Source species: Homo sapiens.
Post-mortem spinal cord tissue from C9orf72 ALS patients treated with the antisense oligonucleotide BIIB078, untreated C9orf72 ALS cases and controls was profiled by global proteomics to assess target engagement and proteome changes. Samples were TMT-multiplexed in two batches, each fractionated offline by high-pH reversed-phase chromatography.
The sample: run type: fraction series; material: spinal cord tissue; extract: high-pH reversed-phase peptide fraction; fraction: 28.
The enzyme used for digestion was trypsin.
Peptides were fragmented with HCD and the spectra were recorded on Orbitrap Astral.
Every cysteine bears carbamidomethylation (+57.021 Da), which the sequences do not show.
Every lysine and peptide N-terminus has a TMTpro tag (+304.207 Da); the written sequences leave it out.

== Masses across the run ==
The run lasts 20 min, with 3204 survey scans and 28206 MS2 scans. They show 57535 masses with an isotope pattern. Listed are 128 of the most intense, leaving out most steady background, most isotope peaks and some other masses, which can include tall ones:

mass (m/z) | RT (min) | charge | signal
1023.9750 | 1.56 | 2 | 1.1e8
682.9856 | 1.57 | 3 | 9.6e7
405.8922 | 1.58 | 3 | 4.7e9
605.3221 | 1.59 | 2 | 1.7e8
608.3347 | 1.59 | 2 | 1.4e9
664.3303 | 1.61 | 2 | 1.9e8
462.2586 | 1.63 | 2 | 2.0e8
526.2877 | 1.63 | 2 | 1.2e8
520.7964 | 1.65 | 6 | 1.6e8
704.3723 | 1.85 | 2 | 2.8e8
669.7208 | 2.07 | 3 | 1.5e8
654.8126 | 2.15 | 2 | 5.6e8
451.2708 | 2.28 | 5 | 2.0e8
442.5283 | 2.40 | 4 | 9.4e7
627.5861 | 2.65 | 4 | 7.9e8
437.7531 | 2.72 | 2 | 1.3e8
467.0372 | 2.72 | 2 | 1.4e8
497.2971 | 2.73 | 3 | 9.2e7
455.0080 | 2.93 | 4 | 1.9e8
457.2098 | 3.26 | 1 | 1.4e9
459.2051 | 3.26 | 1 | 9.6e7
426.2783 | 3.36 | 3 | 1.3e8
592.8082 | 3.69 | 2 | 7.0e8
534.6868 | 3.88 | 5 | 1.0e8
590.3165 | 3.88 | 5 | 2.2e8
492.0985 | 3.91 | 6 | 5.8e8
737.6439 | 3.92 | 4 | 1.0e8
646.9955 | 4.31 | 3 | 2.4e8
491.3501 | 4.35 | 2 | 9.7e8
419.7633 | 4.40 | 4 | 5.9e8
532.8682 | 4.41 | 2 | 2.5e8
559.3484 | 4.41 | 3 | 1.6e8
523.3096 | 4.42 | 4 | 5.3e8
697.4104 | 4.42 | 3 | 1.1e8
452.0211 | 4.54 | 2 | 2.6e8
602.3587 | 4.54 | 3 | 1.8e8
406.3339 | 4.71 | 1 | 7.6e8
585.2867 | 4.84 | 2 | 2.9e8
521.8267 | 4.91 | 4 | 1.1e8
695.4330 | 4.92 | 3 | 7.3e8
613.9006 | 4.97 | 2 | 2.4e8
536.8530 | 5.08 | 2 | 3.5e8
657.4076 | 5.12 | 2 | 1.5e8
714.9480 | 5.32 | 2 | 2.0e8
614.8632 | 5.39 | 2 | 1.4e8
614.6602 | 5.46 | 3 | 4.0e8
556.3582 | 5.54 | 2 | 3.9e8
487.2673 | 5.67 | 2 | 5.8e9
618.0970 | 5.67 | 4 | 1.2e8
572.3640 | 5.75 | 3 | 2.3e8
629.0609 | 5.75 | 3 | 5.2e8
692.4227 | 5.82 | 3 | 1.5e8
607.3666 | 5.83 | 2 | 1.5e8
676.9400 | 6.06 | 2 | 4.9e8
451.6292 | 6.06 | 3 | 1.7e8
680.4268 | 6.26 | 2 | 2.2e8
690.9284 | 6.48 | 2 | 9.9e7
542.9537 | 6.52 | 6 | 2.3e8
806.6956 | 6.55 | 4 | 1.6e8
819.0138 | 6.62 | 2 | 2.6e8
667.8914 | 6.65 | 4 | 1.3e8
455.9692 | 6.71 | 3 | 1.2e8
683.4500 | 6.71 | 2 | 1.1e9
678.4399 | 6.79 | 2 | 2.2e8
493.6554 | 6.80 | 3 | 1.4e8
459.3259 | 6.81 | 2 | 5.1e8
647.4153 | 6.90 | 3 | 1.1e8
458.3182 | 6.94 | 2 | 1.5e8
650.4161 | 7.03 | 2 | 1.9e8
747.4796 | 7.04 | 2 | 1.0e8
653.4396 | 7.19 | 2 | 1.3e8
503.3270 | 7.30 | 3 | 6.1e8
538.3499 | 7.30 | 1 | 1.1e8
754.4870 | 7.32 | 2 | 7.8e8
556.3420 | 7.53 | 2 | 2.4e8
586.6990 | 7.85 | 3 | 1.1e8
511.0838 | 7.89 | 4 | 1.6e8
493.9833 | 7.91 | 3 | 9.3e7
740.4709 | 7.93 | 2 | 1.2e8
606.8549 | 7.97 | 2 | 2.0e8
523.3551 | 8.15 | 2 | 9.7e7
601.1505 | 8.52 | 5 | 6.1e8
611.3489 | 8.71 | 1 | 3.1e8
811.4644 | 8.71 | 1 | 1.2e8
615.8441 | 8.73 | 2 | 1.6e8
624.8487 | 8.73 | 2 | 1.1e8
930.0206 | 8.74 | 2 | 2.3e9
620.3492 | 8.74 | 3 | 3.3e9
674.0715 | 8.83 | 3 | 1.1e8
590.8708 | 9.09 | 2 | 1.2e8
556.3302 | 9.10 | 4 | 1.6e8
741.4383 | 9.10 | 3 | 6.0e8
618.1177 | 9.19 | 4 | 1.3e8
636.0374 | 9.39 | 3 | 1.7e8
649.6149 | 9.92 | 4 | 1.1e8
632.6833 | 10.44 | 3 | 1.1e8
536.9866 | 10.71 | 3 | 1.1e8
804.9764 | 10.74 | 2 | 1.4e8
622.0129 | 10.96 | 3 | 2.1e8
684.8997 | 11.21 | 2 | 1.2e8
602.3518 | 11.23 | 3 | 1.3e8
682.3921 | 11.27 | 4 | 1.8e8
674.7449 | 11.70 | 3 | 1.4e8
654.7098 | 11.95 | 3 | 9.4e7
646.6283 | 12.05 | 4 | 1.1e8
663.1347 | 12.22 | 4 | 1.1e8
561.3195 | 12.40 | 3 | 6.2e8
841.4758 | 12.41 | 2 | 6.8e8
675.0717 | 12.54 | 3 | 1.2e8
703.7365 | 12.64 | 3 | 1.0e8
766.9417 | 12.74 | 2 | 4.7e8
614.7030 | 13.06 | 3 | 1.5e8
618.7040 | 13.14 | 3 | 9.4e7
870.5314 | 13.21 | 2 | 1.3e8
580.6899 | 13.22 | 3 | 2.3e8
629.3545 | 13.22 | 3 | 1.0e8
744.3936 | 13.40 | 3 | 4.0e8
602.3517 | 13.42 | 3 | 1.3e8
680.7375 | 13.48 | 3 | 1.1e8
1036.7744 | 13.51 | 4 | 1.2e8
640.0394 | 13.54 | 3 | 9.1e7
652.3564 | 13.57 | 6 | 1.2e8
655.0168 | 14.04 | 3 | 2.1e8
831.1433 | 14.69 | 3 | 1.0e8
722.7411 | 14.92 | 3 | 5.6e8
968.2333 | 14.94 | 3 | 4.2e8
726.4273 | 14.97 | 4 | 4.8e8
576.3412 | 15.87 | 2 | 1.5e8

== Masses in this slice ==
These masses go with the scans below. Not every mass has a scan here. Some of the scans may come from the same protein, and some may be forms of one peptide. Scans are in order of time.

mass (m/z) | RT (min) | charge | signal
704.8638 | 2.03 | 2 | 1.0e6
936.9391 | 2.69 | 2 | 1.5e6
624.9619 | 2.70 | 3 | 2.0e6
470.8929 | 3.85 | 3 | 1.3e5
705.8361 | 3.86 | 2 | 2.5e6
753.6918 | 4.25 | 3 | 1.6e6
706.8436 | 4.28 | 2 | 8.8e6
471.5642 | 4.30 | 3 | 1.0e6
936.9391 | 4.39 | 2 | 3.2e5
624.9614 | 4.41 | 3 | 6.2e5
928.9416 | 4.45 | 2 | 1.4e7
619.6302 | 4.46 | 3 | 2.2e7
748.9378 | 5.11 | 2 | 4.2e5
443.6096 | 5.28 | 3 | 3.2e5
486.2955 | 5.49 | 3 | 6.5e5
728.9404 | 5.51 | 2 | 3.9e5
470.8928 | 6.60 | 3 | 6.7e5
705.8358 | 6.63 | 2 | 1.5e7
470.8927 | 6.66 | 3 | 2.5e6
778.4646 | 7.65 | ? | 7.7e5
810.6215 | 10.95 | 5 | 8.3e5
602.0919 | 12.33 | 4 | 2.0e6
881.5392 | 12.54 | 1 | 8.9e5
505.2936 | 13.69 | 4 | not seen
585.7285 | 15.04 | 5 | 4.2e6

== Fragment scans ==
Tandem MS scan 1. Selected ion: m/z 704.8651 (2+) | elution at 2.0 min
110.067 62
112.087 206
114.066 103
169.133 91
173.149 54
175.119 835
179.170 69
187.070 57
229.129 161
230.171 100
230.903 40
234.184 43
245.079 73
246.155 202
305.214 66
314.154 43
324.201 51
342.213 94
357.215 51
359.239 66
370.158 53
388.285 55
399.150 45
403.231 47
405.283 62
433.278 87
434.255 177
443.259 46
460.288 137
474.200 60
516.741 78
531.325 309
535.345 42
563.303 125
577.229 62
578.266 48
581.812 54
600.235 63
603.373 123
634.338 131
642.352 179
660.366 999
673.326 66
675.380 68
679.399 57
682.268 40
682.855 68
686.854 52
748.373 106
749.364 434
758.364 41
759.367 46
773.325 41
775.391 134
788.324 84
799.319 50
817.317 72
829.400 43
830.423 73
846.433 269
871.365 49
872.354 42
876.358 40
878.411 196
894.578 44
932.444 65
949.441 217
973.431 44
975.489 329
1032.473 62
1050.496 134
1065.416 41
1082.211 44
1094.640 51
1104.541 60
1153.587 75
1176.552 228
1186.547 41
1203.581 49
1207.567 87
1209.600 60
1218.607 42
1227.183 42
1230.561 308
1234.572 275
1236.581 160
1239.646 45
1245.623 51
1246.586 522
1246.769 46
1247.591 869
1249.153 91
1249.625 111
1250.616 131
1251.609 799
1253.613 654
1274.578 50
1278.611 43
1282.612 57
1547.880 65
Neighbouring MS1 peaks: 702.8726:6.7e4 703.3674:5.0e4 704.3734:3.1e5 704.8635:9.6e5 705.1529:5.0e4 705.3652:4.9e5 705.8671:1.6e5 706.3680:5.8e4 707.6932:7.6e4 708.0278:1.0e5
Proposed sequence: Q[+0.9840]EADEATLAR
Assignment confidence: 99%
Protein: Glial fibrillary acidic protein (GFAP, P14136)
Ion assignments:
660.366  y6
175.119  y1
749.364  b4
975.489  y9
531.325  y5
846.433  y8
949.441  b6
112.087  imm. R-NH3
246.155  y2
878.411  b5
642.352  y6-H2O
434.255  b1
229.129  y2-NH3
460.288  y4
1050.496  b7
775.391  y7
634.338  b3
563.303  b2
342.213  y3-NH3
359.239  y3
305.214  whole tag
1032.473  b7-H2O
357.215  internal ATLA
443.259  y4-NH3
829.400  y8-NH3
758.364  y7-NH3

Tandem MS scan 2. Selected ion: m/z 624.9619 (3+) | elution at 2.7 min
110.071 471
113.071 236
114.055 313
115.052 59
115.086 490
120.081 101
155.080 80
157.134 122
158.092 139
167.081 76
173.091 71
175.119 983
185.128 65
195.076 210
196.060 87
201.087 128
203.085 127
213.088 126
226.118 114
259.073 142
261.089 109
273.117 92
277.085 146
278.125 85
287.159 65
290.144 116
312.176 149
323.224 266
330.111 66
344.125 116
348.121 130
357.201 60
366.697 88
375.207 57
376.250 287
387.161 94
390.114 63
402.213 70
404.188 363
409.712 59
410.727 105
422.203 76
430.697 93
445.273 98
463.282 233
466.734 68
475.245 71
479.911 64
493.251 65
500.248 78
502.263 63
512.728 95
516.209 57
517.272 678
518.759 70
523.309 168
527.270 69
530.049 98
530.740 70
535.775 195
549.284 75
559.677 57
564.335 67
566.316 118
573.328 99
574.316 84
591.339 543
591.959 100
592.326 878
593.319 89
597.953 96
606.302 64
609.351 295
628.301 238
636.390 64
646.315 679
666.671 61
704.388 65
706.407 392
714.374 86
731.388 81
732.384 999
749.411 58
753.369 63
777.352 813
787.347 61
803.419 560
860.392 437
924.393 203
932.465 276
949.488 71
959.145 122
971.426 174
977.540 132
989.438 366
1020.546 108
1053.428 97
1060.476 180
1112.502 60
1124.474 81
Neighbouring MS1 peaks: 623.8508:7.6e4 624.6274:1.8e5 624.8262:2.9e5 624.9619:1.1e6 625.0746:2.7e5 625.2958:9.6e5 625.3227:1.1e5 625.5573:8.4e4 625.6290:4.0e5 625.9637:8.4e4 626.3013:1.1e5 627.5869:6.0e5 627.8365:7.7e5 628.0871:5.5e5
Proposed sequence: ASER[+0.9840]AEM[+15.9949]MELNDR
Assignment confidence: 85%
Protein: Glial fibrillary acidic protein (GFAP, P14136)
Ion assignments:
732.384  b4-NH3
175.119  y1
592.326  b3
777.352  y6
646.315  y5
517.272  y4
803.419  b5-NH3
860.392  y7-CH4SO
989.438  y8-CH4SO
404.188  y3
376.250  b1
932.465  b6-NH3
628.301  y5-H2O
463.282  b2
924.393  y7
1060.476  y9-CH4SO
277.085  internal EM[+15.9949]
259.073  internal EM[+15.9949]-H2O
158.092  y1-NH3
348.121  internal AEM[+15.9949]
201.087  internal AE
290.144  y2
261.089  internal ME
410.727  b5++
445.273  b2-H2O
1053.428  y8
387.161  y3-NH3
273.117  y2-NH3
366.697  b4-NH3++
574.316  b3-H2O
1124.474  y9
731.388  b4-H2O
500.248  y4-NH3
173.091  internal AE-CO
475.245  b6++
949.488  b6
402.213  b5-NH3++
466.734  b6-NH3++
564.335  a3
330.111  internal AEM[+15.9949]-H2O
749.411  b4
375.207  b4++

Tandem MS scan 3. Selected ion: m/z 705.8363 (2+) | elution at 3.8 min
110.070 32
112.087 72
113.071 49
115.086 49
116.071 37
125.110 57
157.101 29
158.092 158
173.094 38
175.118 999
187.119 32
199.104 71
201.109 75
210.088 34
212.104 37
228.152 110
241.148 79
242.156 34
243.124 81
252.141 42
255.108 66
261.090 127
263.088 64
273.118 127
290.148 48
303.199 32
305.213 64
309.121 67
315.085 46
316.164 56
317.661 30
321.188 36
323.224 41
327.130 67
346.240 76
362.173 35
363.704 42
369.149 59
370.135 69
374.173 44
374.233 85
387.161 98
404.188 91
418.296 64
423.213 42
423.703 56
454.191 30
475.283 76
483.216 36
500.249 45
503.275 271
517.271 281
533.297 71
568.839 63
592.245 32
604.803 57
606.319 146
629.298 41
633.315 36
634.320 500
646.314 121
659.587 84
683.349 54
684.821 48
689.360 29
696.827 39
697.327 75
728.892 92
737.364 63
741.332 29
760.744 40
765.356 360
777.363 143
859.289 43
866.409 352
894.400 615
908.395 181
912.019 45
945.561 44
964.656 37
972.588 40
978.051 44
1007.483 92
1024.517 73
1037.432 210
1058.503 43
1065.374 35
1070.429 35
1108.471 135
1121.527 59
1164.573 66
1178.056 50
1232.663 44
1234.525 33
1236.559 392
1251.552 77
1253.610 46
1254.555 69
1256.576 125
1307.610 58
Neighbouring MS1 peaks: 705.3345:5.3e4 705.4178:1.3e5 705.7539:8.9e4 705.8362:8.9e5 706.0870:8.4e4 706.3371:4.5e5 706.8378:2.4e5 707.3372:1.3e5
Relative to scan 2, this peptide measures about 462.21 Da lighter. Recurring here: that scan's y1, y2, y3, y4 and y5.
Proposed sequence: AE[-18.0106]M[+15.9949]MELNDR
Assignment confidence: 90%
Protein: Glial fibrillary acidic protein (GFAP, P14136)
Ion assignments:
175.118  y1
894.400  b5
634.320  b3
1236.559  b8
765.356  b4
866.409  a5
517.271  y4
158.092  y1-NH3
606.319  a3
273.118  y2-NH3
261.090  internal ME
646.314  y5
387.161  y3-NH3
1007.483  b6
404.188  y3
697.327  prec-NH3++
112.087  imm. R-NH3
305.213  whole tag
737.364  a4
1121.527  b7
290.148  y2
500.249  y4-NH3
374.173  internal MEL
696.827  prec-H2O++

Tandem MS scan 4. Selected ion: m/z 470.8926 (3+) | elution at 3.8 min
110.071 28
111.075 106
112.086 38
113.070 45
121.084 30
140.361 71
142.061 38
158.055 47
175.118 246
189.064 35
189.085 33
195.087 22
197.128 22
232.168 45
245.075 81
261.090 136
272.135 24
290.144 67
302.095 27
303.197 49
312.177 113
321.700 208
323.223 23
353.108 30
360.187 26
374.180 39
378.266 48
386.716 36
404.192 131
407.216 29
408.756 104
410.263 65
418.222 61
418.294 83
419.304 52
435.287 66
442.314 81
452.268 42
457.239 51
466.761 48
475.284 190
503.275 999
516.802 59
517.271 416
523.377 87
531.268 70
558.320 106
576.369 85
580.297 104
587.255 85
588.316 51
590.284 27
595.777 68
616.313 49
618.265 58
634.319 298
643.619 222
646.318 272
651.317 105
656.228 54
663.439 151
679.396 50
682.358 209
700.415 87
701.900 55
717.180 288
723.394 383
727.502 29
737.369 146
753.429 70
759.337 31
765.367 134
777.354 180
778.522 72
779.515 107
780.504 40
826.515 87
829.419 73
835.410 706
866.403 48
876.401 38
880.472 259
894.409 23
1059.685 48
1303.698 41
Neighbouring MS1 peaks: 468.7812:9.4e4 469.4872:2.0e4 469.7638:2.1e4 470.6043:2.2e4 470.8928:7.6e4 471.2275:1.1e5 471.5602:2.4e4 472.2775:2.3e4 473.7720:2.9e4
The same neutral mass as scan 3, in a different charge state and at about the same time. The peaks in common include scan 3's b3, b4, b5, y1, y2, y3, y4 and y5.
Proposed sequence: AE[-18.0106]M[+15.9949]MELNDR
Assignment confidence: 90%
Protein: Glial fibrillary acidic protein (GFAP, P14136)
Ion assignments:
517.271  y4
634.319  b3
646.318  y5
175.118  y1
777.354  y6
737.369  a4
765.367  b4
404.192  y3
290.144  y2
616.313  b3-H2O
866.403  a5
876.401  b5-H2O
112.086  imm. R-NH3
759.337  y6-H2O
272.135  y2-H2O
894.409  b5

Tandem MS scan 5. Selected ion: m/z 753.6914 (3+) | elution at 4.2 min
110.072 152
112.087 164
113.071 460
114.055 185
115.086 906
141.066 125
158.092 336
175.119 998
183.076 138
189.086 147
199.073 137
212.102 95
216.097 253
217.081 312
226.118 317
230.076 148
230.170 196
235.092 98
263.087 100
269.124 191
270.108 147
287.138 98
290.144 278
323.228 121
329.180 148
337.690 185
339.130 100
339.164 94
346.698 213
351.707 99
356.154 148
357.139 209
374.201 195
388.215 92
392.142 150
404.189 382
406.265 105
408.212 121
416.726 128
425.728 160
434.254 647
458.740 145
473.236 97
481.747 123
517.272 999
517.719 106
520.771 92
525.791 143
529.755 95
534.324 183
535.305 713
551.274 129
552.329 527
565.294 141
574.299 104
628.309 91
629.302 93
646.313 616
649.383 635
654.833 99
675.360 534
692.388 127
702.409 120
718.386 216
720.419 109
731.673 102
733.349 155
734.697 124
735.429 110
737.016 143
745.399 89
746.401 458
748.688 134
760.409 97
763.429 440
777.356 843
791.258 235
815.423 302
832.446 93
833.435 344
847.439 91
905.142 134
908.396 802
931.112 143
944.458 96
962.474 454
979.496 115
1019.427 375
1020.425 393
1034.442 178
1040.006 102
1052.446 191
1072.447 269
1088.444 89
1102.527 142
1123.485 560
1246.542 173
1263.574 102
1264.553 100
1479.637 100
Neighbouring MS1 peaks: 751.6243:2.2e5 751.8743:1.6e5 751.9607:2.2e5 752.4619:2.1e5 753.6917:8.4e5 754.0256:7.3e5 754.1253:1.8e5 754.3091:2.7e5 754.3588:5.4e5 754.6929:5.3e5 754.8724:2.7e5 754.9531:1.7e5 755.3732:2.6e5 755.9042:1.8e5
Relative to scan 2, the neutral mass is about 386.19 Da heavier. The peaks in common include scan 2's y1, y2, y3, y4, y5 and y6.
Proposed sequence: ETR[+0.9840]ASERAEM[+15.9949]MELNDR
Assignment confidence: 85%
Protein: Glial fibrillary acidic protein (GFAP, P14136)
Ion assignments:
517.272  y4
175.119  y1
777.356  y6
535.305  b2
434.254  b1
646.313  y5
675.360  b3-NH3
746.401  b4-NH3
962.474  b6-NH3
763.429  b4
404.189  y3
833.435  b5-NH3
158.092  y1-NH3
217.081  internal SE
290.144  y2
346.698  b3++
337.690  b3-H2O++
112.087  imm. R-NH3
425.728  b5++
733.349  b10-NH3++
230.076  internal ND
189.086  internal SE-CO
199.073  internal SE-H2O
416.726  b5-H2O++
692.388  b3
481.747  b6-NH3++
979.496  b6
735.429  a4
406.265  a1
1479.637  y12-NH3
832.446  b5-H2O
628.309  y5-H2O

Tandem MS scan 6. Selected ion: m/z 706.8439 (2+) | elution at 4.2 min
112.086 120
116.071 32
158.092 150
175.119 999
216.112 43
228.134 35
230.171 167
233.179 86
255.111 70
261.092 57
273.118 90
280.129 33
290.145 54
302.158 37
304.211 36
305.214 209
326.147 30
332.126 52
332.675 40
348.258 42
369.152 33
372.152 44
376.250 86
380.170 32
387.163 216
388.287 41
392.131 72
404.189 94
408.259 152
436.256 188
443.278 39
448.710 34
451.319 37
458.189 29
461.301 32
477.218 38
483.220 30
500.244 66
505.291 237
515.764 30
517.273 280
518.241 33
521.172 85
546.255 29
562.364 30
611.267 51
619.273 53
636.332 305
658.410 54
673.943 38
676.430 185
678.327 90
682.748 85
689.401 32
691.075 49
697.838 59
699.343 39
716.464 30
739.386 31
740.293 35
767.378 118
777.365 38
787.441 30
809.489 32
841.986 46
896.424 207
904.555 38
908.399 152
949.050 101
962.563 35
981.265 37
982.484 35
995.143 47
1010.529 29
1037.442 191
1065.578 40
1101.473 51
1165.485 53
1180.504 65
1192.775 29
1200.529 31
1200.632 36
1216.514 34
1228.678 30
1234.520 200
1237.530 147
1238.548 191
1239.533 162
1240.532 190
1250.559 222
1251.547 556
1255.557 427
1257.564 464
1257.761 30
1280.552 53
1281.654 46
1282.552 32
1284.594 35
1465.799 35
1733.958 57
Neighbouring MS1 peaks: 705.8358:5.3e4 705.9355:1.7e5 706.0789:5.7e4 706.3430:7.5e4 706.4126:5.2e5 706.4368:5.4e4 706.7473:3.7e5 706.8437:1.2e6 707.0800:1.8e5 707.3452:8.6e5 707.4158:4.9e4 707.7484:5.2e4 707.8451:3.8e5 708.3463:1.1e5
Against scan 3, this peptide measures about 2.02 Da heavier. Shared peaks include scan 3's y1, y2, y3 and y4. Moved by the same mass: scan 3's b3 to 636.332, b4 to 767.378, b5 to 896.424, b8 to 1238.548.
Proposed sequence: AEMMELNDR
Assignment confidence: 99%
Protein: Glial fibrillary acidic protein (GFAP, P14136)
Ion assignments:
175.119  y1
636.332  b3
517.273  y4
505.291  b2
387.163  y3-NH3
305.214  whole tag
896.424  b5
1037.442  y8
1238.548  b8
908.399  y7
158.092  y1-NH3
112.086  imm. R-NH3
767.378  b4
404.189  y3
273.118  y2-NH3
376.250  b1
521.172  internal EMME
392.131  internal EMM
500.244  y4-NH3
697.838  prec-H2O++
290.145  y2
348.258  a1
777.365  y6
380.170  y6-H2O++
739.386  a4

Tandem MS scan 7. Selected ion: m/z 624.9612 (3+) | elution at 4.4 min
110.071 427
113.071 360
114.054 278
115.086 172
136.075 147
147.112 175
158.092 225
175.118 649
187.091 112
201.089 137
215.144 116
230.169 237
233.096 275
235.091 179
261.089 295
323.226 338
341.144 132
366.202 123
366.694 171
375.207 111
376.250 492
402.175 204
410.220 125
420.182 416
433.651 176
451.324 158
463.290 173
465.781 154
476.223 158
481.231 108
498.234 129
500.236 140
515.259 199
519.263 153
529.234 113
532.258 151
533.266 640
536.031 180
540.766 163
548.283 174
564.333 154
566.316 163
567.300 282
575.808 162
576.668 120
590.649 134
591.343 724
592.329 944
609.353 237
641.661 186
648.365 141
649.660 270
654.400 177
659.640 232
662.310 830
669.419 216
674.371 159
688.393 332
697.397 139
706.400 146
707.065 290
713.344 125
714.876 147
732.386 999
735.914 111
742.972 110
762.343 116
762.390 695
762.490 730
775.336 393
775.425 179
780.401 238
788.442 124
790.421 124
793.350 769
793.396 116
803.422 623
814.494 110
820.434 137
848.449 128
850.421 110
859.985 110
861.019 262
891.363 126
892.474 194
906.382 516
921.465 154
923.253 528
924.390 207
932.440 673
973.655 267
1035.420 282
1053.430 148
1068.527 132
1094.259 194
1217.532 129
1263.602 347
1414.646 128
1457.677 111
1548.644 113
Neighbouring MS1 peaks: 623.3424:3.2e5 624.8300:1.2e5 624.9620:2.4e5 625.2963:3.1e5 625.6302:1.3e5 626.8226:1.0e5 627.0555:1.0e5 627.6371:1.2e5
The same precursor as scan 2, but 2 min later. A modification may sit on another residue here, which would move the fragments between the two sites. Recurring here: scan 2's b1, b2, b3, b4++, y1, y7 and y8.
Proposed sequence: ASER[+0.9840]AEMM[+15.9949]ELNDR
Assignment confidence: 90%
Protein: Glial fibrillary acidic protein (GFAP, P14136)
Ion assignments:
732.386  b4-NH3
592.329  b3
793.350  y6
175.118  y1
803.422  b5-NH3
906.382  y7-H2O
376.250  b1
775.336  y6-H2O
1035.420  y8-H2O
158.092  y1-NH3
924.390  y7
463.290  b2
366.694  b4-NH3++
540.766  b7++
564.333  a3
532.258  b7-NH3++
1053.430  y8
820.434  b5
366.202  b4-H2O++
375.207  b4++

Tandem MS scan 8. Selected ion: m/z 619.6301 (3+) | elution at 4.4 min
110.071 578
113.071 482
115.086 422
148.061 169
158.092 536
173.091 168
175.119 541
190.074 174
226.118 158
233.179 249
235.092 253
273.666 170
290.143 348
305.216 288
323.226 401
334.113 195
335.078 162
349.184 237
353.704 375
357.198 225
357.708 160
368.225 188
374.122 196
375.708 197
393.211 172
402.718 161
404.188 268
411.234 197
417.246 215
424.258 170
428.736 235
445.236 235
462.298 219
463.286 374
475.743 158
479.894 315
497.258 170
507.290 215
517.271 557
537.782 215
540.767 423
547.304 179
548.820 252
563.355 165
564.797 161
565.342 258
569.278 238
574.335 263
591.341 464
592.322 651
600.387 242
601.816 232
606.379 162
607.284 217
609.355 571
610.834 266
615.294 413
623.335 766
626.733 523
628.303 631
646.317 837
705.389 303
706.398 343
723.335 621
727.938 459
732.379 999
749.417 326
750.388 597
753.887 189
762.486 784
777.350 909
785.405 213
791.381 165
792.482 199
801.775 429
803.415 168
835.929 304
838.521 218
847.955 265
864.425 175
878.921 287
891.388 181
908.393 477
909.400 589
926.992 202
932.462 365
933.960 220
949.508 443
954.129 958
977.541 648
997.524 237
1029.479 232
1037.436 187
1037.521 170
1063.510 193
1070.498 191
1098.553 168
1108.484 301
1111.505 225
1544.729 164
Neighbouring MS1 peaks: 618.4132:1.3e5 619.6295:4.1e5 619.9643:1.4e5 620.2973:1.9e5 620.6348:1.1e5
Against scan 7, the neutral mass is about 15.99 Da lighter. The peaks in common include that scan's b2, b3, b7++ and y1. Shifted by that mass: scan 7's y6 to 777.350, y7 to 908.393, y8 to 1037.436.
Proposed sequence: ASER[+0.9840]AEMMELNDR
Assignment confidence: 85%
Protein: Glial fibrillary acidic protein (GFAP, P14136)
Ion assignments:
732.379  b4-NH3
777.350  y6
646.317  y5
592.322  b3
628.303  y5-H2O
517.271  y4
175.119  y1
158.092  y1-NH3
908.393  y7
949.508  b6
540.767  b7++
463.286  b2
932.462  b6-NH3
290.143  y2
749.417  b4
1108.484  y9
305.216  whole tag
404.188  y3
1063.510  b7-NH3
1037.436  y8
891.388  y7-NH3
803.415  b5-NH3

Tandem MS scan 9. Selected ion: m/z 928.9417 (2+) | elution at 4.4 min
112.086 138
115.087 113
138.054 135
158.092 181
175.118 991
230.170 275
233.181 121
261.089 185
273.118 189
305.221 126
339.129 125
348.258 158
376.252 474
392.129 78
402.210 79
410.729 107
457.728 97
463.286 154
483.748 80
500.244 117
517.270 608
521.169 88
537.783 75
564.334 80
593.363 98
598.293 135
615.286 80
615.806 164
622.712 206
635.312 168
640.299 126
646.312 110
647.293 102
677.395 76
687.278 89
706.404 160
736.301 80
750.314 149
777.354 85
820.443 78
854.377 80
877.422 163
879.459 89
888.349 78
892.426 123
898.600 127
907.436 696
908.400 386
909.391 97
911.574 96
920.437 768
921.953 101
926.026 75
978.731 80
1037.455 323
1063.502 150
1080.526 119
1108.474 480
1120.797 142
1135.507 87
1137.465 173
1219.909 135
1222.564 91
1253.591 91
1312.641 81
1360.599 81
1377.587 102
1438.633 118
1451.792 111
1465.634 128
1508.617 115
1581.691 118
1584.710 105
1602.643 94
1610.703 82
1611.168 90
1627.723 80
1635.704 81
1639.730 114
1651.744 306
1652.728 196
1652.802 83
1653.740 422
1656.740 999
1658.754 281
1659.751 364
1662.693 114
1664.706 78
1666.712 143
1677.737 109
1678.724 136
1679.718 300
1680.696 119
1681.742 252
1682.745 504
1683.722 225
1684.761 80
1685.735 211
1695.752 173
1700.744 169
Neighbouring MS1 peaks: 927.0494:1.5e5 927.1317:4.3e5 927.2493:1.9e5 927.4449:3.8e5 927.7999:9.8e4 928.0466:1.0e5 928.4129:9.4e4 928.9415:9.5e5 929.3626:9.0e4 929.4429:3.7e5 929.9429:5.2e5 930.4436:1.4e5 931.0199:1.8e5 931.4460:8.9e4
Same neutral mass as scan 8, in a different charge state and at about the same time. The peaks in common include that scan's b2, y1, y4, y5, y6, y7 and y9.
Proposed sequence: ASER[+0.9840]AEMMELNDR
Assignment confidence: 55%
Protein: Glial fibrillary acidic protein (GFAP, P14136), if the peptide is right
Ion assignments:
175.118  y1
920.437  prec-NH3++
517.270  y4
1682.745  b12
1108.474  y9
376.252  b1
908.400  y7
273.118  y2-NH3
158.092  y1-NH3
348.258  a1
463.286  b2
1063.502  b7-NH3
112.086  imm. R-NH3
1080.526  b7
500.244  y4-NH3
646.312  y5
1377.587  y11-NH3
521.169  internal EMME
777.354  y6
564.334  a3
392.129  internal EMM
820.443  b5

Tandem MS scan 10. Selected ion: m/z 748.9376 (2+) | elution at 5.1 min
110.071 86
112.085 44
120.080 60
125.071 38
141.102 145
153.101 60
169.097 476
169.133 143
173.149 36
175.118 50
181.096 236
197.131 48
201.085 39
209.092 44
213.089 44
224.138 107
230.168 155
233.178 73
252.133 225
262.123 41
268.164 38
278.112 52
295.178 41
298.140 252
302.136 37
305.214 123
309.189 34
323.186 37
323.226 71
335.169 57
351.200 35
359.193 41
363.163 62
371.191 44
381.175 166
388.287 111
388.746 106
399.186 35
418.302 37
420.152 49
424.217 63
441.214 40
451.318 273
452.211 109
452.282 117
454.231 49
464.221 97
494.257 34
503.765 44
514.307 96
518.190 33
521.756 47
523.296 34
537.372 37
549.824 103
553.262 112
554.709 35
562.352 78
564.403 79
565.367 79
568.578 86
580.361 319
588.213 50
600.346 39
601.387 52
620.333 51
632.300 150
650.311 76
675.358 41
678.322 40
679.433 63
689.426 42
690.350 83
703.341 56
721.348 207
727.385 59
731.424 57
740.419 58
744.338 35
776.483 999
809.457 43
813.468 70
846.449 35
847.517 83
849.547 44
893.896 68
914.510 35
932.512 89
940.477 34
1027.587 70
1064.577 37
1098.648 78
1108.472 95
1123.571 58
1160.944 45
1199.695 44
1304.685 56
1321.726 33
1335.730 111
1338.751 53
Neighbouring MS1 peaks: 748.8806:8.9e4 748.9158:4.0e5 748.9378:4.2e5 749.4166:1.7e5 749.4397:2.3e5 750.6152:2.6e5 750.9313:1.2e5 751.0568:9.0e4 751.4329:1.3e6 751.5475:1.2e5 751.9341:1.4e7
Proposed sequence: no confident match

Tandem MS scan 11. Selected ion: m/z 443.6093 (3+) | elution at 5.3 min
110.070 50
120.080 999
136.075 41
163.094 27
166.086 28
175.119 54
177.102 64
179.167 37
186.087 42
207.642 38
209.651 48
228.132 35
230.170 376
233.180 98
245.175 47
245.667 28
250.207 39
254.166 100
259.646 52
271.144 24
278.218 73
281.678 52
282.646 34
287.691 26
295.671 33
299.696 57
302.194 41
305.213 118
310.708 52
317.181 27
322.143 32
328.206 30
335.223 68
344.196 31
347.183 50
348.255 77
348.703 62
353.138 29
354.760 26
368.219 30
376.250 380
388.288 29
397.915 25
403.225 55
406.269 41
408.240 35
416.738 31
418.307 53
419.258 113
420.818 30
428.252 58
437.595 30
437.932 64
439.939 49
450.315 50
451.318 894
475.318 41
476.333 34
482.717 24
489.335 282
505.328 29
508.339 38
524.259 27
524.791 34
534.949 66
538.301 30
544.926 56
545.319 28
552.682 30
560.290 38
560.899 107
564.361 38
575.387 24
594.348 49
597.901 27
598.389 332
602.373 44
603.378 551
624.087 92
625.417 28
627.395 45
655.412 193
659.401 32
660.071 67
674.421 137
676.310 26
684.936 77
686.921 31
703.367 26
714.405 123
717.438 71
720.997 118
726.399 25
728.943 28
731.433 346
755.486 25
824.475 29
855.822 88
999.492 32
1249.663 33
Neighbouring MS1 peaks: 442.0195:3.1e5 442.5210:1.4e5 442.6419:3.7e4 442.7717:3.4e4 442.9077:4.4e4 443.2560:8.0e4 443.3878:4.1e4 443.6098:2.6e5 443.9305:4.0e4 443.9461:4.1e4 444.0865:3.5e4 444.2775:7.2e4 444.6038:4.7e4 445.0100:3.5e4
Proposed sequence: ALNAGFK
Assignment confidence: 98%
Protein: Glial fibrillary acidic protein (GFAP, P14136)
Ion assignments:
120.080  imm. F
451.318  y1
603.378  b3
376.250  b1
731.433  b5
598.389  y2
489.335  b2
655.412  y3
674.421  b4
714.405  b5-NH3
305.213  whole tag
348.255  a1
437.932  prec-NH3+++
299.696  y2++
186.087  internal NA
228.132  internal LN
328.206  y3++
575.387  a3

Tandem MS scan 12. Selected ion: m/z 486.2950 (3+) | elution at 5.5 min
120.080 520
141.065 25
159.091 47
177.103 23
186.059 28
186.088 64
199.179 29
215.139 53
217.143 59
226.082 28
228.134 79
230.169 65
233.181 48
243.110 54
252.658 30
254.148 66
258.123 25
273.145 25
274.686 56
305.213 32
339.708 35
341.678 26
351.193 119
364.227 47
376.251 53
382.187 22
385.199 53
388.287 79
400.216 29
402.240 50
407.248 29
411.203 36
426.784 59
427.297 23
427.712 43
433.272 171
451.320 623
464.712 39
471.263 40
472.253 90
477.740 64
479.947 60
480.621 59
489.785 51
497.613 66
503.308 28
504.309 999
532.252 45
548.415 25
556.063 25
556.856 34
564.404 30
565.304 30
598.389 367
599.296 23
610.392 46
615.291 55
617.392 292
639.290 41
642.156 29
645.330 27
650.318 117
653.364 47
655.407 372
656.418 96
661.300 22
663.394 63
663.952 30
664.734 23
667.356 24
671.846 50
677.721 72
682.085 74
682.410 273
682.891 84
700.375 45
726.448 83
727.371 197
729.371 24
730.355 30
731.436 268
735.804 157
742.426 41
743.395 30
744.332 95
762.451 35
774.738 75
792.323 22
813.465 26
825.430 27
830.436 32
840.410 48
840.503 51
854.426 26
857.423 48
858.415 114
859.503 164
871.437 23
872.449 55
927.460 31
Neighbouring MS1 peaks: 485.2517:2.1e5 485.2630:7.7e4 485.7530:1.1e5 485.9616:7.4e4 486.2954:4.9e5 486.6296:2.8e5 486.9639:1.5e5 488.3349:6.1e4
Relative to scan 11, this peptide measures about 128.06 Da heavier. The peaks in common include scan 11's b1, y1, y2 and y3. Shifted by that mass: that scan's b2 to 617.392 (b4 here), b3 to 731.436 (b5 here), b5 to 859.503 (b7 here).
Proposed sequence: AGALNAGFK
Assignment confidence: 99%
Protein: Glial fibrillary acidic protein (GFAP, P14136)
Ion assignments:
504.309  b3
451.320  y1
120.080  imm. F
655.407  y3
598.389  y2
617.392  b4
731.436  b5
433.272  b2
859.503  b7
726.448  y4
228.134  internal LN
186.088  internal NA
480.621  prec-NH3+++
243.110  internal NAG
376.251  b1
305.213  whole tag

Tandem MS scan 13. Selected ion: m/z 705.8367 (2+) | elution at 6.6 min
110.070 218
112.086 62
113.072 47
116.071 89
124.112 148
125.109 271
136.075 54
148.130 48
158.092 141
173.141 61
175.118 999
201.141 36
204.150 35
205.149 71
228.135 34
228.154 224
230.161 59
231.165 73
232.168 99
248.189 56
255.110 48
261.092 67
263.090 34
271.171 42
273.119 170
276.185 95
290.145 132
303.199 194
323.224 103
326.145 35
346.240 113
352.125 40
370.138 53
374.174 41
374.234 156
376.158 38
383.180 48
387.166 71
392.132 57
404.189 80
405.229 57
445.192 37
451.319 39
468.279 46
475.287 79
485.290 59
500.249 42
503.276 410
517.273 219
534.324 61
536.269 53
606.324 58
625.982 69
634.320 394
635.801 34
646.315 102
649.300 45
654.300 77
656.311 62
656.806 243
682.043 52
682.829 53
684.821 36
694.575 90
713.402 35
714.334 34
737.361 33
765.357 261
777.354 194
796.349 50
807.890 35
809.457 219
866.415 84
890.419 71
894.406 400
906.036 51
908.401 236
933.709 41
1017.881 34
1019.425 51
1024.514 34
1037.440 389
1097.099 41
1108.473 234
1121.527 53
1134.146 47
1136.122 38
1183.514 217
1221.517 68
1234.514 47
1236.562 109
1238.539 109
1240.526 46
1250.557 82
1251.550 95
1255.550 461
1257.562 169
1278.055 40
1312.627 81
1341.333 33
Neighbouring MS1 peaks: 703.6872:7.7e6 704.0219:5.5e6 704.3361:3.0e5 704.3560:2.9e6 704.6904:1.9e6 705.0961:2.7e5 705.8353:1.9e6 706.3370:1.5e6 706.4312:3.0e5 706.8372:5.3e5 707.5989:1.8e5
The same precursor as scan 3, but 3 min later. Recurring here: that scan's b5, b7, b8, y1, y2, y3, y4 and y5.
Proposed sequence: AE[-18.0106]M[+15.9949]MELNDR
Assignment confidence: 90%
Protein: Glial fibrillary acidic protein (GFAP, P14136)
Ion assignments:
175.118  y1
894.406  b5
634.320  b3
765.357  b4
517.273  y4
777.354  y6
273.119  y2-NH3
158.092  y1-NH3
290.145  y2
1236.562  b8
646.315  y5
404.189  y3
387.166  y3-NH3
112.086  imm. R-NH3
606.324  a3
1121.527  b7
500.249  y4-NH3
374.174  internal MEL
737.361  a4

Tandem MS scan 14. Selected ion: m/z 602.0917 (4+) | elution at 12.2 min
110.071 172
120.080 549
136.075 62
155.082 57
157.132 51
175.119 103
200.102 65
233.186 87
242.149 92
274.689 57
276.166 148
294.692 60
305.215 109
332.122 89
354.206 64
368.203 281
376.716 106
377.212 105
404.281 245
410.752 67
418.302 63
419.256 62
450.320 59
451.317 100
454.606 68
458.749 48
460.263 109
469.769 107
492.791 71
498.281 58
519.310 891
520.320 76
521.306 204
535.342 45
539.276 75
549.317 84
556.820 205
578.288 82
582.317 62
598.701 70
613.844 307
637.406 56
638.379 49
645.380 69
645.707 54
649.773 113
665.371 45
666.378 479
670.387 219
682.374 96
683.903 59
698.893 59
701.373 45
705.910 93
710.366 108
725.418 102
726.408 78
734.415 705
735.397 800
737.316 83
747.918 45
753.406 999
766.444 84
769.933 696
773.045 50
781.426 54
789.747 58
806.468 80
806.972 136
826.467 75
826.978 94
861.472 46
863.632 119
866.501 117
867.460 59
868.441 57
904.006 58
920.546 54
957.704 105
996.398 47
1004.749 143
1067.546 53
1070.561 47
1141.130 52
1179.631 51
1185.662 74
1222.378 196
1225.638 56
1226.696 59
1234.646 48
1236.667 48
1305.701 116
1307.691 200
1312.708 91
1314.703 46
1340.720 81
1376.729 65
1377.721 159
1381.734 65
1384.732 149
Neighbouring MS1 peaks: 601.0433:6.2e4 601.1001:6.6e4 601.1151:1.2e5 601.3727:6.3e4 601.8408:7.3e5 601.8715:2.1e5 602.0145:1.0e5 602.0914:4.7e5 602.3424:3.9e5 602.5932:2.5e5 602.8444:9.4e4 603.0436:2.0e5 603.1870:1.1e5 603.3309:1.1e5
Proposed sequence: VDFSLAGALNAGFKETR at M+1
Assignment confidence: 99%
Protein: Glial fibrillary acidic protein (GFAP, P14136)
Ion assignments:
753.406  b4
519.310  b2
735.397  b4-H2O
734.415  y11++
769.933  y12++
120.080  imm. F
666.378  b3
613.844  y8++
404.281  b1
670.387  y9++
556.820  y7++
521.306  y6++
276.166  y2
866.501  b5
305.215  whole tag
175.119  y1
725.418  y11-H2O++
705.910  y10++
242.149  internal LAG
766.444  internal GFKE
826.467  y13++
492.791  y5++
410.752  y4-NH3++
200.102  internal AGA
419.256  y4++
1226.696  y8
638.379  a3
861.472  y14-NH3++

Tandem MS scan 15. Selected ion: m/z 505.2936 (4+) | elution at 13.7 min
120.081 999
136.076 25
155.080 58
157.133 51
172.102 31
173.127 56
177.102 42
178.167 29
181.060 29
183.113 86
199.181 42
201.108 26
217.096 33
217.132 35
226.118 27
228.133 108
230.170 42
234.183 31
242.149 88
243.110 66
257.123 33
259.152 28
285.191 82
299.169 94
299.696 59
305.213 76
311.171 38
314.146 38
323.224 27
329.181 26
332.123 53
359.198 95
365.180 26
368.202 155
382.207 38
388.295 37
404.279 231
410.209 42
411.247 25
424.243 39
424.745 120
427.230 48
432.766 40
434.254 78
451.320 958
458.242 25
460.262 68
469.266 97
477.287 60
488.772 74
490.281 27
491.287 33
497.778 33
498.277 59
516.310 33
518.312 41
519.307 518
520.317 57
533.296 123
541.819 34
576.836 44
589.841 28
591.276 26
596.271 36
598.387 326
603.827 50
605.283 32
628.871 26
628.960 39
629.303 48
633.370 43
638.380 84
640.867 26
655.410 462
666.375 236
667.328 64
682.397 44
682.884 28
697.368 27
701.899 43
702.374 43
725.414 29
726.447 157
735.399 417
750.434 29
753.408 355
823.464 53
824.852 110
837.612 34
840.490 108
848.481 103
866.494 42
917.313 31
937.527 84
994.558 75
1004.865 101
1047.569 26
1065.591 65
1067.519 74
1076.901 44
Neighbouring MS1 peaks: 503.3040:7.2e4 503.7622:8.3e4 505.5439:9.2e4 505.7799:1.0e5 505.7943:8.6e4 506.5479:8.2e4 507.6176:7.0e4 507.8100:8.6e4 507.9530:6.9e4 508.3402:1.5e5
Relative to scan 12, the neutral mass is about 561.28 Da heavier. The peaks in common include scan 12's y1, y2, y3 and y4. Moved by the same mass: that scan's b1 to 937.527 (b6 here), b2 to 994.558 (b7 here), b3 to 1065.591 (b8 here).
Proposed sequence: VDFSLAGALNAGFK
Assignment confidence: 99%
Protein: Glial fibrillary acidic protein (GFAP, P14136)
Ion assignments:
120.081  imm. F
451.320  y1
519.307  b2
655.410  y3
735.399  b4-H2O
753.408  b4
598.387  y2
666.375  b3
404.279  b1
726.447  y4
840.490  y5
228.133  internal LN
848.481  b5-H2O
299.169  internal ALN
242.149  internal LAG
937.527  b6
638.380  a3
305.213  whole tag
994.558  b7
243.110  internal NAG
1065.591  b8
477.287  y6++
299.696  y2++
823.464  y5-NH3
576.836  y9++
633.370  y10++
866.494  b5
750.434  y12++
725.414  a4
329.181  internal SLAG
1047.569  b8-H2O

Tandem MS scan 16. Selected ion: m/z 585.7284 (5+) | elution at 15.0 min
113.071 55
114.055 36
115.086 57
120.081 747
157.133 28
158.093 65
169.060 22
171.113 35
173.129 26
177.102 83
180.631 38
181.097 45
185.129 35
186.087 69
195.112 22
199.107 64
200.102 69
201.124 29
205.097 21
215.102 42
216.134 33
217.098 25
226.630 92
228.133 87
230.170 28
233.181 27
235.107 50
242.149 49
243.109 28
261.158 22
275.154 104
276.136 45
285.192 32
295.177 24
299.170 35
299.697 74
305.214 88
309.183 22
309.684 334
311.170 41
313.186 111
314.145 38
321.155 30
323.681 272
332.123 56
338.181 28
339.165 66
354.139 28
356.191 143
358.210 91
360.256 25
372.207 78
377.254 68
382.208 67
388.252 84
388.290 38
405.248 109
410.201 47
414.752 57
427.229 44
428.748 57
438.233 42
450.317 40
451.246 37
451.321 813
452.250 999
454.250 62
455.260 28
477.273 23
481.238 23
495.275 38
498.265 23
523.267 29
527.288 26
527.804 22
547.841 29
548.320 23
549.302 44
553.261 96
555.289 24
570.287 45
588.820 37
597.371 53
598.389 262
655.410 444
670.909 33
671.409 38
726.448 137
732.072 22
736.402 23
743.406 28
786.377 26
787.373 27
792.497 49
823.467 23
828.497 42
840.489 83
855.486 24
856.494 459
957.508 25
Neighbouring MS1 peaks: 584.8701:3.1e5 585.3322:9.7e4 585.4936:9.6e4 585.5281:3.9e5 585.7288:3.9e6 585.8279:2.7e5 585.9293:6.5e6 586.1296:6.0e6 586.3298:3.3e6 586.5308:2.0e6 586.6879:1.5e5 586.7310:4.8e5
Compared with scan 15, this peptide measures about 906.46 Da heavier. The peaks in common include scan 15's y1, y2, y2++, y3 and y4.
Proposed sequence: M[+15.9949]PPPLPTRVDFSLAGALN[+0.9840]AGFK
Assignment confidence: 60%
Close rivals: M[+15.9949]PPPLPTRVDFSLAGALNAGFK at M+1 25%
Deamidation and a 13C precursor both add about 1 Da.
Protein: Glial fibrillary acidic protein (GFAP, P14136)
Ion assignments (first sequence):
452.250  b1
451.321  y1
120.081  imm. F
856.494  b5
655.410  y3
598.389  y2
726.448  y4
313.186  internal LAGA
405.248  internal PPPL
305.214  whole tag
177.102  internal GF-CO
299.697  y2++
200.102  internal AGA
199.107  internal PT
235.107  internal FS
792.497  b5-CH4SO
242.149  internal LAG
276.136  internal AGF
181.097  internal PT-H2O
549.302  b2
828.497  a5
215.102  internal VD
185.129  internal LA
171.113  internal PT-CO
201.124  internal SL
743.406  b4
157.133  internal LA-CO
173.129  internal SL-CO
217.098  internal FS-H2O
195.112  internal PP
205.097  internal GF

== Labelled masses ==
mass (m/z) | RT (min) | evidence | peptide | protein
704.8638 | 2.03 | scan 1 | Q[+0.9840]EADEATLAR | GFAP
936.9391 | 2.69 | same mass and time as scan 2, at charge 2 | ASER[+0.9840]AEM[+15.9949]MELNDR | GFAP
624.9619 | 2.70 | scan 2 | ASER[+0.9840]AEM[+15.9949]MELNDR | GFAP
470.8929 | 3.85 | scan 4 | AE[-18.0106]M[+15.9949]MELNDR | GFAP
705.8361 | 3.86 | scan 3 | AE[-18.0106]M[+15.9949]MELNDR | GFAP
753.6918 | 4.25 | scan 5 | ETR[+0.9840]ASERAEM[+15.9949]MELNDR | GFAP
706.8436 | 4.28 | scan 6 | AEMMELNDR | GFAP
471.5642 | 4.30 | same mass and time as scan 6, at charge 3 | AEMMELNDR | GFAP
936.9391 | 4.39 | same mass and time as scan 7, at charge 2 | ASER[+0.9840]AEMM[+15.9949]ELNDR | GFAP
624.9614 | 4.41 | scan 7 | ASER[+0.9840]AEMM[+15.9949]ELNDR | GFAP
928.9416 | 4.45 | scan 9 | ASER[+0.9840]AEMMELNDR (uncertain) | GFAP, if the peptide is right
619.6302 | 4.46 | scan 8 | ASER[+0.9840]AEMMELNDR | GFAP
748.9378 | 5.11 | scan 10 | unknown | -
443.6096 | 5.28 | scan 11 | ALNAGFK | GFAP
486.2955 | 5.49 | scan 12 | AGALNAGFK | GFAP
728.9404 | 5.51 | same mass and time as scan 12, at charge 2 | AGALNAGFK | GFAP
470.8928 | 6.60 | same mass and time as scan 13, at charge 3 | AE[-18.0106]M[+15.9949]MELNDR | GFAP
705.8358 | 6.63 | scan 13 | AE[-18.0106]M[+15.9949]MELNDR | GFAP
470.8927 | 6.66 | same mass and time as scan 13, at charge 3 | AE[-18.0106]M[+15.9949]MELNDR | GFAP
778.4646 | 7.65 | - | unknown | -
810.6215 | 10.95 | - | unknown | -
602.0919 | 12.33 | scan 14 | VDFSLAGALNAGFKETR at M+1 | GFAP
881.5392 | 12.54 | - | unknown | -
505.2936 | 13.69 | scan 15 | VDFSLAGALNAGFK | GFAP
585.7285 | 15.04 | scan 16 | M[+15.9949]PPPLPTRVDFSLAGALN[+0.9840]AGFK (uncertain) | GFAP

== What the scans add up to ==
- Scans 1, 2, 3, 4, 5, 6, 7, 8, 11, 12, 13, 14, 15 and 16: 9 peptides of Glial fibrillary acidic protein (GFAP, P14136). These scans cover residues 42-79 and 174-183 of its 432 residues. Scan 9 may belong here too.